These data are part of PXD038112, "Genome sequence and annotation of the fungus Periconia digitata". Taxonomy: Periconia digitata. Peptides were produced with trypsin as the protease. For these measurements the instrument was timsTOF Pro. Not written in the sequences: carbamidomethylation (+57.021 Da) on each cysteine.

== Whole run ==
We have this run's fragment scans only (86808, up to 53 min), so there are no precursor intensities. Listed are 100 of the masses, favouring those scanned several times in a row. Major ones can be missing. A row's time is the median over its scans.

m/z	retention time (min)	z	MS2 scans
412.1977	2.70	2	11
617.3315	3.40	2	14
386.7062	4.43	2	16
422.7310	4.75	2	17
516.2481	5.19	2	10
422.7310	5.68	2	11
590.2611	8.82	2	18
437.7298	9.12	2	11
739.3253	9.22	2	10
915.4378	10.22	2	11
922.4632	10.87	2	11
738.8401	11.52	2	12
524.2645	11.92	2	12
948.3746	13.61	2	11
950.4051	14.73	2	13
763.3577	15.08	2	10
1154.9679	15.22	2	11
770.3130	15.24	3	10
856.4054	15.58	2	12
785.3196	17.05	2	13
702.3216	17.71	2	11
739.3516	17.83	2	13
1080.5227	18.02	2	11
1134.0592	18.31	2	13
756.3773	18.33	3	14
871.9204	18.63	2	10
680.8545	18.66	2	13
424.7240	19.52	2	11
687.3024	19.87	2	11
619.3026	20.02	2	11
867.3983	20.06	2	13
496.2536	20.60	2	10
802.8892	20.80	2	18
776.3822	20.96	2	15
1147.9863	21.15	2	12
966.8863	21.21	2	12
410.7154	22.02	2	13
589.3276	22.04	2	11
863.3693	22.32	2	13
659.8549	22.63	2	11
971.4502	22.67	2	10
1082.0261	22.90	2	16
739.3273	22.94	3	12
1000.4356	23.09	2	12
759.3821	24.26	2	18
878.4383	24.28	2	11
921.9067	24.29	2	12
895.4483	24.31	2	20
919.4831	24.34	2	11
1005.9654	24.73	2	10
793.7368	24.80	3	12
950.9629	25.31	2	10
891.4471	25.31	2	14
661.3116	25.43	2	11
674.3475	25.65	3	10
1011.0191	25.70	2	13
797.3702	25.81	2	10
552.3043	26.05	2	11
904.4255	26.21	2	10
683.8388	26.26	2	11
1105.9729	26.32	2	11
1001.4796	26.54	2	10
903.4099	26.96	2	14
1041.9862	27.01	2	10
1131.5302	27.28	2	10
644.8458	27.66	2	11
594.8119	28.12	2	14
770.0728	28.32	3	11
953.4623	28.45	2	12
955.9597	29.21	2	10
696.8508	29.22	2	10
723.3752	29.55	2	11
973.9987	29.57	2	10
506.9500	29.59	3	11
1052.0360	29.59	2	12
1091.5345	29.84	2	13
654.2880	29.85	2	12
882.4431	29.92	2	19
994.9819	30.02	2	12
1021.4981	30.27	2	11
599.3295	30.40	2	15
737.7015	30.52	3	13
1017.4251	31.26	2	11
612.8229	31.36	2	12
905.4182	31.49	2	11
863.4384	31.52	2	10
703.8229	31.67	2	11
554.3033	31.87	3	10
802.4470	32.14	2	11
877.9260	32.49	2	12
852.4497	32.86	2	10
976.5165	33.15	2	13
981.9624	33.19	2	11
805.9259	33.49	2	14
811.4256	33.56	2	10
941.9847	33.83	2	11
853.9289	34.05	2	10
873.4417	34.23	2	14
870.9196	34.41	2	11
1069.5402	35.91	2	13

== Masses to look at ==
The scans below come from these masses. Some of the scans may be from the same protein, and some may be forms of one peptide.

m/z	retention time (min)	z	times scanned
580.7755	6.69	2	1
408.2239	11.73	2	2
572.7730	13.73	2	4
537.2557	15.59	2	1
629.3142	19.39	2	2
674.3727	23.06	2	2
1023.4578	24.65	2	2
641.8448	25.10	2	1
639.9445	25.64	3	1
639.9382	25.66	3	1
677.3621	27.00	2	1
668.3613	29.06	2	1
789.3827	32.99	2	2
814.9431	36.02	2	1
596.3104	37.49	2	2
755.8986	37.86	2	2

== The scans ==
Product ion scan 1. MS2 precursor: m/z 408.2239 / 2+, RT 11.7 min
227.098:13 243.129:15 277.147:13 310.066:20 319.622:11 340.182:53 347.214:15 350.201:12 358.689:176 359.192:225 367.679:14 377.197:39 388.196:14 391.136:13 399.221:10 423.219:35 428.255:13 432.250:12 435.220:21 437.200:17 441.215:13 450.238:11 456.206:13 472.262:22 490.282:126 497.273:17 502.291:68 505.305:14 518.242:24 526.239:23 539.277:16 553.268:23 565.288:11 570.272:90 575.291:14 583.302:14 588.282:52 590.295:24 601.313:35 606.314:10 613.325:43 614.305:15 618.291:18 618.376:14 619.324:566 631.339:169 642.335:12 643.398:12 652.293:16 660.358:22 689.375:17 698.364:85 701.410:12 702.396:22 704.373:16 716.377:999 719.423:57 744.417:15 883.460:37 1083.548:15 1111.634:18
Suggested sequence: VPELTEK (95%)
Protein: Probable electron transfer flavoprotein subunit alpha (PDIGIT_LOCUS7168, A0A9W4XJD6)
Assigned peaks: y6 at 716.377; y5 at 619.324; y3-H2O at 359.192; y6++ at 358.689; y4 at 490.282; internal PELTE at 570.272; y6-H2O at 698.364; internal PEL at 340.182; y3 at 377.197; y5-H2O at 601.313; internal EL at 243.129; internal PE at 227.098; parent-H2O++ at 399.221

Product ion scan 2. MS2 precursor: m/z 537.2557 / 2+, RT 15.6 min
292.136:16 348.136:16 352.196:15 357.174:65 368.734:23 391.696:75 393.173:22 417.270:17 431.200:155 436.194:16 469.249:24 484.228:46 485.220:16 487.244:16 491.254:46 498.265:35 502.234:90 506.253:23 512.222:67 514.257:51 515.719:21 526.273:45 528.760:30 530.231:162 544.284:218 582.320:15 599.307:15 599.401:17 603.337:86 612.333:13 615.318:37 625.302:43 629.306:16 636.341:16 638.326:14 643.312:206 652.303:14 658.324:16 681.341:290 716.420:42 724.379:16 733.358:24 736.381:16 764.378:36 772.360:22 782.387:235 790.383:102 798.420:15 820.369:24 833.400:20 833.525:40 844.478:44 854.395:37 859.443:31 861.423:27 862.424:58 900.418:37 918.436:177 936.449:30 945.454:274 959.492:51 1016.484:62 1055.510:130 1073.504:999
Suggested sequence: GAYTHIFAGH (99%)
Protein: Probable electron transfer flavoprotein subunit alpha (PDIGIT_LOCUS7168, A0A9W4XJD6)
Assigned peaks: parent at 1073.504; y6 at 681.341; y8 at 945.454; y7 at 782.387; y5 at 544.284; b6 at 643.312; b9 at 918.436; b5 at 530.231; y4 at 431.200; b7 at 790.383; a5 at 502.234; y7++ at 391.696; b5-H2O at 512.222; y9 at 1016.484; b6-H2O at 625.302; b9-H2O at 900.418; a6 at 615.318; y7-H2O at 764.378; b8 at 861.423; internal HIFA at 469.249; b4 at 393.173; internal THI at 352.196

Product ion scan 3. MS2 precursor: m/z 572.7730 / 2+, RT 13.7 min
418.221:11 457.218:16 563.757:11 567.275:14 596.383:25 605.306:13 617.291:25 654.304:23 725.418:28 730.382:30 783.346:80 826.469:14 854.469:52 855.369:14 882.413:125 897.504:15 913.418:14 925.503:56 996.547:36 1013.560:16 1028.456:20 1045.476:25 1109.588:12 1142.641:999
Suggested sequence: VYVESAAYDK (99%)
Protein: Probable electron transfer flavoprotein subunit alpha (PDIGIT_LOCUS7168, A0A9W4XJD6)
Assigned peaks: y8 at 882.413; y7 at 783.346; y9 at 1045.476; y6 at 654.304; y9-NH3 at 1028.456; y5 at 567.275

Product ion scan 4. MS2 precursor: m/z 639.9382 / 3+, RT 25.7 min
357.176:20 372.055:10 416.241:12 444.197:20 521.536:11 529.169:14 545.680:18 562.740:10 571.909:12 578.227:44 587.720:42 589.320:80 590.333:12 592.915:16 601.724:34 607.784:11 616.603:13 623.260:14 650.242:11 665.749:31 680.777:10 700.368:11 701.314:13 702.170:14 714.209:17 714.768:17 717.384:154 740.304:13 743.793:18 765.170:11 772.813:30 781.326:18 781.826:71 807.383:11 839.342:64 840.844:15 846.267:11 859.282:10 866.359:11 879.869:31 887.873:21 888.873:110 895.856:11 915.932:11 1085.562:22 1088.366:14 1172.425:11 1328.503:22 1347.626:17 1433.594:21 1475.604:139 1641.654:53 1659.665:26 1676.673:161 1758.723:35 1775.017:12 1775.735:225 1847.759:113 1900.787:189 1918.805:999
Suggested sequence: AAVDSGFADNSLQVGQTGK plus an iron(III) ion in place of three protons (+52.911 Da), site not determined (40%)
Protein: Probable electron transfer flavoprotein subunit alpha (PDIGIT_LOCUS7168, A0A9W4XJD6), if the peptide is right
Assigned peaks: y17 at 1775.735; y16 at 1676.673; y7 at 717.384; y6 at 589.320; y17-NH3 at 1758.723; y17-NH3++ at 879.869; y15-NH3++ at 772.813; y16-NH3 at 1659.665; b4 at 357.176; y15++ at 781.326; b11 at 1088.366; b8-H2O at 701.314; y7-NH3 at 700.368

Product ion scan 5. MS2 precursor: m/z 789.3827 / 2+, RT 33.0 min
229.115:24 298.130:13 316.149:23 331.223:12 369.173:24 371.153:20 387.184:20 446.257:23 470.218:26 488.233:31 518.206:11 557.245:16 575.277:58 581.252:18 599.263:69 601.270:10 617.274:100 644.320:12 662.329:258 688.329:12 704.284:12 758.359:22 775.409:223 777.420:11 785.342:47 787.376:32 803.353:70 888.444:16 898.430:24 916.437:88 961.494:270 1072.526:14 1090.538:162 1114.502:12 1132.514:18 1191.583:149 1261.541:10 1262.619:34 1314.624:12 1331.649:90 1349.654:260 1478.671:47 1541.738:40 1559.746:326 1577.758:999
Suggested sequence: VESATEWISEDLAK (99%)
Protein: Probable electron transfer flavoprotein subunit alpha (PDIGIT_LOCUS7168, A0A9W4XJD6)
Assigned peaks: parent at 1577.758; y8 at 961.494; y12 at 1349.654; y6 at 662.329; y7 at 775.409; y9 at 1090.538; y10 at 1191.583; b6 at 617.274; y12-H2O at 1331.649; b8 at 916.437; b7 at 803.353; b6-H2O at 599.263; b7-H2O at 785.342; y11 at 1262.619; b5 at 488.233; b5-H2O at 470.218; b8-H2O at 898.430; b2 at 229.115; b4-H2O at 369.173; b3 at 316.149; y4 at 446.257; b4 at 387.184; b10 at 1132.514; a8 at 888.444; y9-H2O at 1072.526; b10-H2O at 1114.502; y6-H2O at 644.320

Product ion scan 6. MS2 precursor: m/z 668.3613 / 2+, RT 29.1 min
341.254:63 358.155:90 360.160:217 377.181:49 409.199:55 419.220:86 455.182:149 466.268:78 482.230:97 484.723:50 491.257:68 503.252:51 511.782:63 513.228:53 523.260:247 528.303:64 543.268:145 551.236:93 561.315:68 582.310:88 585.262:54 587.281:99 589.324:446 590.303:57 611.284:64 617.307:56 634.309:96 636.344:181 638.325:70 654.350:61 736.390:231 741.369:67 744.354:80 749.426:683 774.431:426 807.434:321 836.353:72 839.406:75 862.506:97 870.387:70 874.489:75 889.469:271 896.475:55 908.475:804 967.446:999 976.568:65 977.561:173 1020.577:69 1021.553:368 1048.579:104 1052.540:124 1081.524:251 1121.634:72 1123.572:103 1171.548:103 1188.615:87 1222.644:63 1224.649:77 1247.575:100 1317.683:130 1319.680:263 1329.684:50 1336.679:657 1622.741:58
Suggested sequence: LGGSITAFVAGSGAK (99%)
Protein: Probable electron transfer flavoprotein subunit alpha (PDIGIT_LOCUS7168, A0A9W4XJD6)
Assigned peaks: y10 at 908.475; y7 at 589.324; y11 at 1021.553; y9 at 807.434; y8 at 736.390; y5 at 419.220

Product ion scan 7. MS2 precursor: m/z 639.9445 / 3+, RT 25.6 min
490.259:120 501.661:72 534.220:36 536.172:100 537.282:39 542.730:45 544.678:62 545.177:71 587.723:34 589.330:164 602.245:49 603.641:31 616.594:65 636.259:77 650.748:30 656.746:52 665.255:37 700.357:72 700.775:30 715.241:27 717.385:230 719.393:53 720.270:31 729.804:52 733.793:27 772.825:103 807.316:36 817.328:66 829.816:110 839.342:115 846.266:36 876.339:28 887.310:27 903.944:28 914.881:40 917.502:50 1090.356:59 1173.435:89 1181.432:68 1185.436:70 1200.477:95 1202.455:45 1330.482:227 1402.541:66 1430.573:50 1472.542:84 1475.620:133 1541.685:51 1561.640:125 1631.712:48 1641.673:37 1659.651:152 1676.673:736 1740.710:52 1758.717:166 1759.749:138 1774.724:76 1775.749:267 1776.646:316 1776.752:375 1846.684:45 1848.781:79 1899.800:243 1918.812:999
Suggested sequence: AAVDSGFADNSLQVGQTGK with an iron(III) ion in place of three protons (+52.911 Da); the site is not settled (40%)
Protein: Probable electron transfer flavoprotein subunit alpha (PDIGIT_LOCUS7168, A0A9W4XJD6), if the peptide is right
Assigned peaks: y16 at 1676.673; y17 isotope at 1776.752; y17 at 1775.749; y7 at 717.385; y17-NH3 at 1758.717; y6 at 589.330; y16-NH3 at 1659.651; y15 at 1561.640; y5 at 490.259; y7-NH3 at 700.357; y9 at 917.502; y18-H2O++ at 914.881; y13-NH3++ at 700.775

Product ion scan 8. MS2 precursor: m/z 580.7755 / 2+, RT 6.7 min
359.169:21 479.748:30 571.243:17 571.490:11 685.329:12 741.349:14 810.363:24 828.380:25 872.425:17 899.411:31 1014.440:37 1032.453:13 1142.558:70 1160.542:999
Suggested sequence: SDRPDLGSADK (99%)
Protein: Probable electron transfer flavoprotein subunit alpha (PDIGIT_LOCUS7168, A0A9W4XJD6)
Assigned peaks: parent at 1160.542; b10 at 1014.440; b9 at 899.411; y9++ at 479.748; b8 at 828.380; b8-H2O at 810.363; b3 at 359.169; b5 at 571.243; b7 at 741.349

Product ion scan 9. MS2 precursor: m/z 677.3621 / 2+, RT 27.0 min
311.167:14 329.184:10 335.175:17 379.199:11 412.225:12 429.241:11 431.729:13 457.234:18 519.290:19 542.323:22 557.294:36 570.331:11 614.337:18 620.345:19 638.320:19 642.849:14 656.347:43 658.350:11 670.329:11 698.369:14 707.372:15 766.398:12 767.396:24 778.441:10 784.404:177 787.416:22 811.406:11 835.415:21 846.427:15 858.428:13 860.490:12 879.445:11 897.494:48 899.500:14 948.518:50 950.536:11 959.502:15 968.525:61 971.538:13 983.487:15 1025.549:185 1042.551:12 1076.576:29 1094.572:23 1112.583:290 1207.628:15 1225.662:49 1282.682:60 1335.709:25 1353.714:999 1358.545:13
Suggested sequence: AGISGAIQHLAGMK (99%)
Protein: Probable electron transfer flavoprotein subunit alpha (PDIGIT_LOCUS7168, A0A9W4XJD6)
Assigned peaks: parent at 1353.714; y11 at 1112.583; y10 at 1025.549; y7 at 784.404; y9 at 968.525; y13 at 1282.682; b10 at 948.518; y12 at 1225.662; y8 at 897.494; y6 at 656.347; b12 at 1076.576; y7-NH3 at 767.396; y11-H2O at 1094.572; a7 at 542.323; y5 at 519.290; b6 at 457.234; y3 at 335.175; b13 at 1207.628; b8 at 698.369; b4-H2O at 311.167; a6 at 429.241; b7 at 570.331; b4 at 329.184

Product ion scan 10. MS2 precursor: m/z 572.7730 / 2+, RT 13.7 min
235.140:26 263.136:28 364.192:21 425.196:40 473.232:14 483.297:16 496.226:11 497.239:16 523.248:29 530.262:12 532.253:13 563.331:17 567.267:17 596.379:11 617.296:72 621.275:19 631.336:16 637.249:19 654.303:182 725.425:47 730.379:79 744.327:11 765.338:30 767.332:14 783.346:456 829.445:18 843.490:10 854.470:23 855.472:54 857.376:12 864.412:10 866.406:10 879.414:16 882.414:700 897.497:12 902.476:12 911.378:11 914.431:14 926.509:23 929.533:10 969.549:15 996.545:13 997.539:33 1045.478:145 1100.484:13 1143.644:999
The same precursor as scan 3 and at about the same time. The peaks in common include that scan's y5, y6, y7, y8 and y9.
Suggested sequence: VYVESAAYDK (99%)
Protein: Probable electron transfer flavoprotein subunit alpha (PDIGIT_LOCUS7168, A0A9W4XJD6)
Assigned peaks: y8 at 882.414; y7 at 783.346; y6 at 654.303; y9 at 1045.478; y3 at 425.196; y7-H2O at 765.338; y9++ at 523.248; b2 at 263.136; a2 at 235.140; y5 at 567.267; b4-H2O at 473.232; y4 at 496.226; y8-H2O at 864.412

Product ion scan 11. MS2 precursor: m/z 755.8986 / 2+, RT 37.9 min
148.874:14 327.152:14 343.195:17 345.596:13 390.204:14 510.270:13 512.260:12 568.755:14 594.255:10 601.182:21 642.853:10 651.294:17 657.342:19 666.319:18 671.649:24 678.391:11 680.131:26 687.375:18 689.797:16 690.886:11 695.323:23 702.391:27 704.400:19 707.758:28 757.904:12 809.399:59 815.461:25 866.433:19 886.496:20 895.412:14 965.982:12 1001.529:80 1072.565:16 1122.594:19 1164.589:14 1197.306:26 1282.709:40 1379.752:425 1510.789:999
Suggested sequence: MPPLADALGAAIGASR (99%)
Protein: Probable electron transfer flavoprotein subunit alpha (PDIGIT_LOCUS7168, A0A9W4XJD6)
Assigned peaks: parent at 1510.789; y15 at 1379.752; y11 at 1001.529; y14 at 1282.709; y8 at 702.391; y9 at 815.461; y10 at 886.496; b9 at 866.433; y12 at 1072.565; y4 at 390.204; b5 at 510.270

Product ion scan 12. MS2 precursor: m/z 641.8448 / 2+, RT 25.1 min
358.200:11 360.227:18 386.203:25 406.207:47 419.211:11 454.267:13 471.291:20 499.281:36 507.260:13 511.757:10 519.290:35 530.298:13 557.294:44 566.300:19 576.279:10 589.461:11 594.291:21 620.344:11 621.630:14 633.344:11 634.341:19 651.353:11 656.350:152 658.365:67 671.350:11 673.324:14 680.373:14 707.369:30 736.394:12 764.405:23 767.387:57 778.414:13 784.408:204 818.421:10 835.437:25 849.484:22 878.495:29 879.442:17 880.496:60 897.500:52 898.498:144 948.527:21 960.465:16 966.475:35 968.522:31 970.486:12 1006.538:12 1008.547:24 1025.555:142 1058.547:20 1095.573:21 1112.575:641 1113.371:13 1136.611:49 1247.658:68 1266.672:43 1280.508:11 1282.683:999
Relative to scan 9, this peptide measures about 71.03 Da lighter. Recurring here: that scan's y5, y6, y7, y8, y9, y10 and y11. Moved by the same mass: scan 9's b6 to 386.203 (b5 here).
Suggested sequence: GISGAIQHLAGMK (99%)
Protein: Probable electron transfer flavoprotein subunit alpha (PDIGIT_LOCUS7168, A0A9W4XJD6)
Assigned peaks: parent at 1282.683; y11 at 1112.575; y7 at 784.408; y6 at 656.350; y10 at 1025.555; y7-NH3 at 767.387; y8 at 897.500; y4 at 406.207; b6 at 499.281; y5 at 519.290; y9 at 968.522; b5 at 386.203; y10-NH3 at 1008.547; b8 at 764.405; y11-NH3 at 1095.573; b10 at 948.527; a6 at 471.291; parent-NH3++ at 633.344

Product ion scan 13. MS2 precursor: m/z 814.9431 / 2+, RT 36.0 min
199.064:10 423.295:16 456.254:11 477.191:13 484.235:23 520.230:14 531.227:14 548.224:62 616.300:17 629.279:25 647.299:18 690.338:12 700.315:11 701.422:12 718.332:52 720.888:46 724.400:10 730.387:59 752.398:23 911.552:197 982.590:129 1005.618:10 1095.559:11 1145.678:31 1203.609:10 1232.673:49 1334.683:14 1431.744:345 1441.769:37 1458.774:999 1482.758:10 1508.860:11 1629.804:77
Suggested sequence: GLPESYAPLLVDNIK (99%)
Protein: Probable electron transfer flavoprotein subunit alpha (PDIGIT_LOCUS7168, A0A9W4XJD6)
Assigned peaks: y13 at 1458.774; y8 at 911.552; y9 at 982.590; b7 at 718.332; y11 at 1232.673; y13-H2O++ at 720.888; y13-NH3 at 1441.769; y10 at 1145.678; b6-H2O at 629.279; b5 at 484.235; b6 at 647.299; internal PLLV at 423.295; internal PESY at 477.191; y6 at 701.422; a7 at 690.338; b7-H2O at 700.315; b14 at 1482.758

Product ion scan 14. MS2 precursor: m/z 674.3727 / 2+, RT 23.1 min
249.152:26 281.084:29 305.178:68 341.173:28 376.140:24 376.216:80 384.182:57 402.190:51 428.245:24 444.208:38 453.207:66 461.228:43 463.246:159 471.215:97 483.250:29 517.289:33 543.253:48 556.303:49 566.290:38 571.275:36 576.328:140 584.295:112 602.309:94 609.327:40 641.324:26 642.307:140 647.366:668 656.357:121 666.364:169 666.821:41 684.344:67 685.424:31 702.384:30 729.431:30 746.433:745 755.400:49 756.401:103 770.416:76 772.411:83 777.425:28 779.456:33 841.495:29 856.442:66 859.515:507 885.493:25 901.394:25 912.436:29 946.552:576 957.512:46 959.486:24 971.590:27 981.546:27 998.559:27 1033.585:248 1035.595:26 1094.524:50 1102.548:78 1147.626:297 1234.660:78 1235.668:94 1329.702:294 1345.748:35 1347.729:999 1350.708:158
Suggested sequence: LSNSSLVAISAGTK (99%)
Protein: Probable electron transfer flavoprotein subunit alpha (PDIGIT_LOCUS7168, A0A9W4XJD6)
Assigned peaks: parent at 1347.729; y8 at 746.433; y7 at 647.366; y10 at 946.552; y9 at 859.515; y12 at 1147.626; y11 at 1033.585; y5 at 463.246; y6 at 576.328; b6-H2O at 584.295; b5-H2O at 471.215; b6 at 602.309; y13 isotope at 1235.668; b8 at 772.411; y4 at 376.216; y13 at 1234.660; y3 at 305.178; b7-NH3 at 684.344; b4-H2O at 384.182; b4 at 402.190; y11++ at 517.289; y9-H2O at 841.495; b9 at 885.493; internal SNSS at 376.140

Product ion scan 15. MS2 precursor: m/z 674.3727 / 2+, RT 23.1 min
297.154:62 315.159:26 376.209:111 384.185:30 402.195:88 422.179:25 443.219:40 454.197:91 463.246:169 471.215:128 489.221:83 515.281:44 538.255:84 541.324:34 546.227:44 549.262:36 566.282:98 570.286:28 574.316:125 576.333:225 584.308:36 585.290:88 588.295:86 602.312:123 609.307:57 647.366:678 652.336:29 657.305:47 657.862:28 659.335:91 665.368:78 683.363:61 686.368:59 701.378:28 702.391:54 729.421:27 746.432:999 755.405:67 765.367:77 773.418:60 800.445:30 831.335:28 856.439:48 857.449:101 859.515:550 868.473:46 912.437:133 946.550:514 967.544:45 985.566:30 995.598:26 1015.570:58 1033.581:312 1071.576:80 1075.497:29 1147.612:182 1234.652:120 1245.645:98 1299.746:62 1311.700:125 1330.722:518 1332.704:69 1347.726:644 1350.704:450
The same precursor as scan 14 and at about the same time. Shared peaks include scan 14's y6, y7, y8, y9, y10, y11, y12 and y13.
Suggested sequence: LSNSSLVAISAGTK (99%)
Protein: Probable electron transfer flavoprotein subunit alpha (PDIGIT_LOCUS7168, A0A9W4XJD6)
Assigned peaks: y8 at 746.432; y7 at 647.366; y9 at 859.515; y10 at 946.550; y11 at 1033.581; y6 at 576.333; y12 at 1147.612; y5 at 463.246; b5-H2O at 471.215; y12++ at 574.316; b6 at 602.312; y13 at 1234.652; b4 at 402.195; b6-NH3 at 585.290; b5 at 489.221; parent-H2O++ at 665.368; b3-H2O at 297.154; b7-H2O at 683.363; y11-H2O at 1015.570; b9-NH3 at 868.473; b6-H2O at 584.308; b4-H2O at 384.185; b7 at 701.378; b3 at 315.159

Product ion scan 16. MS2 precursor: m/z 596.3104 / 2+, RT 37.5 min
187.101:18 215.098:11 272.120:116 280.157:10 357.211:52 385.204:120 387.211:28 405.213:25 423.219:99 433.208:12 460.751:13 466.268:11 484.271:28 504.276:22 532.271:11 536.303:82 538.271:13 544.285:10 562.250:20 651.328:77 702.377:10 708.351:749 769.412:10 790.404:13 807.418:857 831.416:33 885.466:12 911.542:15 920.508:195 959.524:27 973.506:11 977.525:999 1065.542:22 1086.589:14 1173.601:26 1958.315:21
Suggested sequence: DVGLVGDLFEK (99%)
Protein: Probable electron transfer flavoprotein subunit alpha (PDIGIT_LOCUS7168, A0A9W4XJD6)
Assigned peaks: y9 at 977.525; y7 at 807.418; y6 at 708.351; y8 at 920.508; b4 at 385.204; b3 at 272.120; y3 at 423.219; y4 at 536.303; y5 at 651.328; a4 at 357.211; b5 at 484.271; y3-H2O at 405.213; y8++ at 460.751; b2 at 215.098; b5-H2O at 466.268; b8 at 769.412

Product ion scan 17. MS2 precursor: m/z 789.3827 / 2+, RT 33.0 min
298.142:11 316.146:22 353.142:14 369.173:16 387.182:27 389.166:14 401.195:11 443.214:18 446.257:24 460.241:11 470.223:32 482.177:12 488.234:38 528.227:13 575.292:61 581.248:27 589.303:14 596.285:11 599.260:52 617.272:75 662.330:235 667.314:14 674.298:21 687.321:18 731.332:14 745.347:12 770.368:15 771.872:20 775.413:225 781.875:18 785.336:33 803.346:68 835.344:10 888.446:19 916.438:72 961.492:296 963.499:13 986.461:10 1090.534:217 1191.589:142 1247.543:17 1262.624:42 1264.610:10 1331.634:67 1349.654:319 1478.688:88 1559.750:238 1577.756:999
Same precursor as scan 5 and at about the same time. The peaks in common include that scan's y4, y6, y7, y8, y9, y10, y11 and y12.
Suggested sequence: VESATEWISEDLAK (99%)
Protein: Probable electron transfer flavoprotein subunit alpha (PDIGIT_LOCUS7168, A0A9W4XJD6)
Assigned peaks: parent at 1577.756; y12 at 1349.654; y8 at 961.492; y6 at 662.330; y7 at 775.413; y9 at 1090.534; y10 at 1191.589; y13 at 1478.688; b6 at 617.272; b8 at 916.438; b7 at 803.346; y12-H2O at 1331.634; y5 at 575.292; b6-H2O at 599.260; y11 at 1262.624; b5 at 488.234; b7-H2O at 785.336; b5-H2O at 470.223; b4 at 387.182; y4 at 446.257; b3 at 316.146; b11 at 1247.543; b4-H2O at 369.173; y13-NH3++ at 731.332; internal ESAT at 389.166; y10++ at 596.285; b3-H2O at 298.142

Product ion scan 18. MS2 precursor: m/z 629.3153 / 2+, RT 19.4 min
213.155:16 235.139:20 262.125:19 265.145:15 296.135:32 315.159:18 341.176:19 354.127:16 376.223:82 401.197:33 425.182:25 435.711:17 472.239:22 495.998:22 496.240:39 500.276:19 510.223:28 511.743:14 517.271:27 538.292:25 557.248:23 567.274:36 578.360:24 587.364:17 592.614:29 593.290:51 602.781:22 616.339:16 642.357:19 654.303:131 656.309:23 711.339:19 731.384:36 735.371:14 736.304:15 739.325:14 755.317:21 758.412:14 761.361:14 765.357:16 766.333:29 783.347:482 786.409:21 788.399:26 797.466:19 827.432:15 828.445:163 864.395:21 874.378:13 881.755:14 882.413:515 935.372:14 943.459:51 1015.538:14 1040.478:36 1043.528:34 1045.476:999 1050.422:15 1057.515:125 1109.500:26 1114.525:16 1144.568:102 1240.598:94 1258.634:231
Relative to scan 3, the neutral mass is about 113.08 Da heavier. Recurring here: that scan's y5, y6, y7, y8 and y9.
Suggested sequence: IVYVESAAYDK (99%)
Protein: Probable electron transfer flavoprotein subunit alpha (PDIGIT_LOCUS7168, A0A9W4XJD6)
Assigned peaks: y9 at 1045.476; y8 at 882.413; y7 at 783.347; y6 at 654.303; b3 at 376.223; y4 at 496.240; y5 at 567.274; y7-NH3 at 766.333; y8-H2O at 864.395; b2 at 213.155

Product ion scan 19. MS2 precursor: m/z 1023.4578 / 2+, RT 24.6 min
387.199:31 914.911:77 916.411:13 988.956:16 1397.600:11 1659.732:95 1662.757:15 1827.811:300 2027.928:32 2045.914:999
Suggested sequence: AFPAPETDGGSAAIEEGSDPK (60%)
Protein: Probable electron transfer flavoprotein subunit alpha (PDIGIT_LOCUS7168, A0A9W4XJD6), if the peptide is right
Assigned peaks: y19 at 1827.811; y17 at 1659.732; b4 at 387.199

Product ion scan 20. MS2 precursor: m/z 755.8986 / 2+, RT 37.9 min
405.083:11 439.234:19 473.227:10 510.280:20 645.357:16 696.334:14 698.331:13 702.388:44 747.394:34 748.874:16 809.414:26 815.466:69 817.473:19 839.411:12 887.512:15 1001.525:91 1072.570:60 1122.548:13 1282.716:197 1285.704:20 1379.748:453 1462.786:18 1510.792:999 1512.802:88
The same precursor as scan 11 and at about the same time. The peaks in common include scan 11's b5, y8, y9, y11, y12, y14 and y15.
Suggested sequence: MPPLADALGAAIGASR (90%)
Protein: Probable electron transfer flavoprotein subunit alpha (PDIGIT_LOCUS7168, A0A9W4XJD6)
Assigned peaks: parent at 1510.792; y15 at 1379.748; y14 at 1282.716; y11 at 1001.525; y9 at 815.466; y12 at 1072.570; y8 at 702.388; parent-NH3++ at 747.394; b8 at 809.414; b5 at 510.280; b4 at 439.234; y7 at 645.357; b7 at 696.334

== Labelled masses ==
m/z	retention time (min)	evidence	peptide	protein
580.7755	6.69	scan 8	SDRPDLGSADK	Probable electron transfer flavoprotein subunit alpha (A0A9W4XJD6)
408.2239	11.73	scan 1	VPELTEK	Probable electron transfer flavoprotein subunit alpha (A0A9W4XJD6)
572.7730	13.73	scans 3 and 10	VYVESAAYDK	Probable electron transfer flavoprotein subunit alpha (A0A9W4XJD6)
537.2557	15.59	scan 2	GAYTHIFAGH	Probable electron transfer flavoprotein subunit alpha (A0A9W4XJD6)
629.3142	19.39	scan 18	IVYVESAAYDK	Probable electron transfer flavoprotein subunit alpha (A0A9W4XJD6)
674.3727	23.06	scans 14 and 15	LSNSSLVAISAGTK	Probable electron transfer flavoprotein subunit alpha (A0A9W4XJD6)
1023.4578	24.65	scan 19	AFPAPETDGGSAAIEEGSDPK (uncertain)	Probable electron transfer flavoprotein subunit alpha (A0A9W4XJD6), if the peptide is right
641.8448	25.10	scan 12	GISGAIQHLAGMK	Probable electron transfer flavoprotein subunit alpha (A0A9W4XJD6)
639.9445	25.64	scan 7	AAVDSGFADNSLQVGQTGK and an iron(III) ion in place of three protons (+52.911 Da), position not fixed by the fragments (only a guess)	Probable electron transfer flavoprotein subunit alpha (A0A9W4XJD6), if the peptide is right
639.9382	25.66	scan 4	AAVDSGFADNSLQVGQTGK, carrying an iron(III) ion in place of three protons (+52.911 Da) at an undetermined site (only a guess)	Probable electron transfer flavoprotein subunit alpha (A0A9W4XJD6), if the peptide is right
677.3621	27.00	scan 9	AGISGAIQHLAGMK	Probable electron transfer flavoprotein subunit alpha (A0A9W4XJD6)
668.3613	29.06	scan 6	LGGSITAFVAGSGAK	Probable electron transfer flavoprotein subunit alpha (A0A9W4XJD6)
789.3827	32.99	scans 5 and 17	VESATEWISEDLAK	Probable electron transfer flavoprotein subunit alpha (A0A9W4XJD6)
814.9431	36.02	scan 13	GLPESYAPLLVDNIK	Probable electron transfer flavoprotein subunit alpha (A0A9W4XJD6)
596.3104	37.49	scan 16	DVGLVGDLFEK	Probable electron transfer flavoprotein subunit alpha (A0A9W4XJD6)
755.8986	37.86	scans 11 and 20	MPPLADALGAAIGASR	Probable electron transfer flavoprotein subunit alpha (A0A9W4XJD6)

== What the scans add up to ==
- Scans 1, 2, 3, 5, 6, 8, 9, 10, 11, 12, 13, 14, 15, 16, 17, 18 and 20: 13 peptides of Probable electron transfer flavoprotein subunit alpha (PDIGIT_LOCUS7168, A0A9W4XJD6). These scans cover residues 48-76, 91-116, 118-127, 208-232, 250-265, 294-307 and 328-345 of its 349 residues. Scans 4, 7 and 19 may belong here too.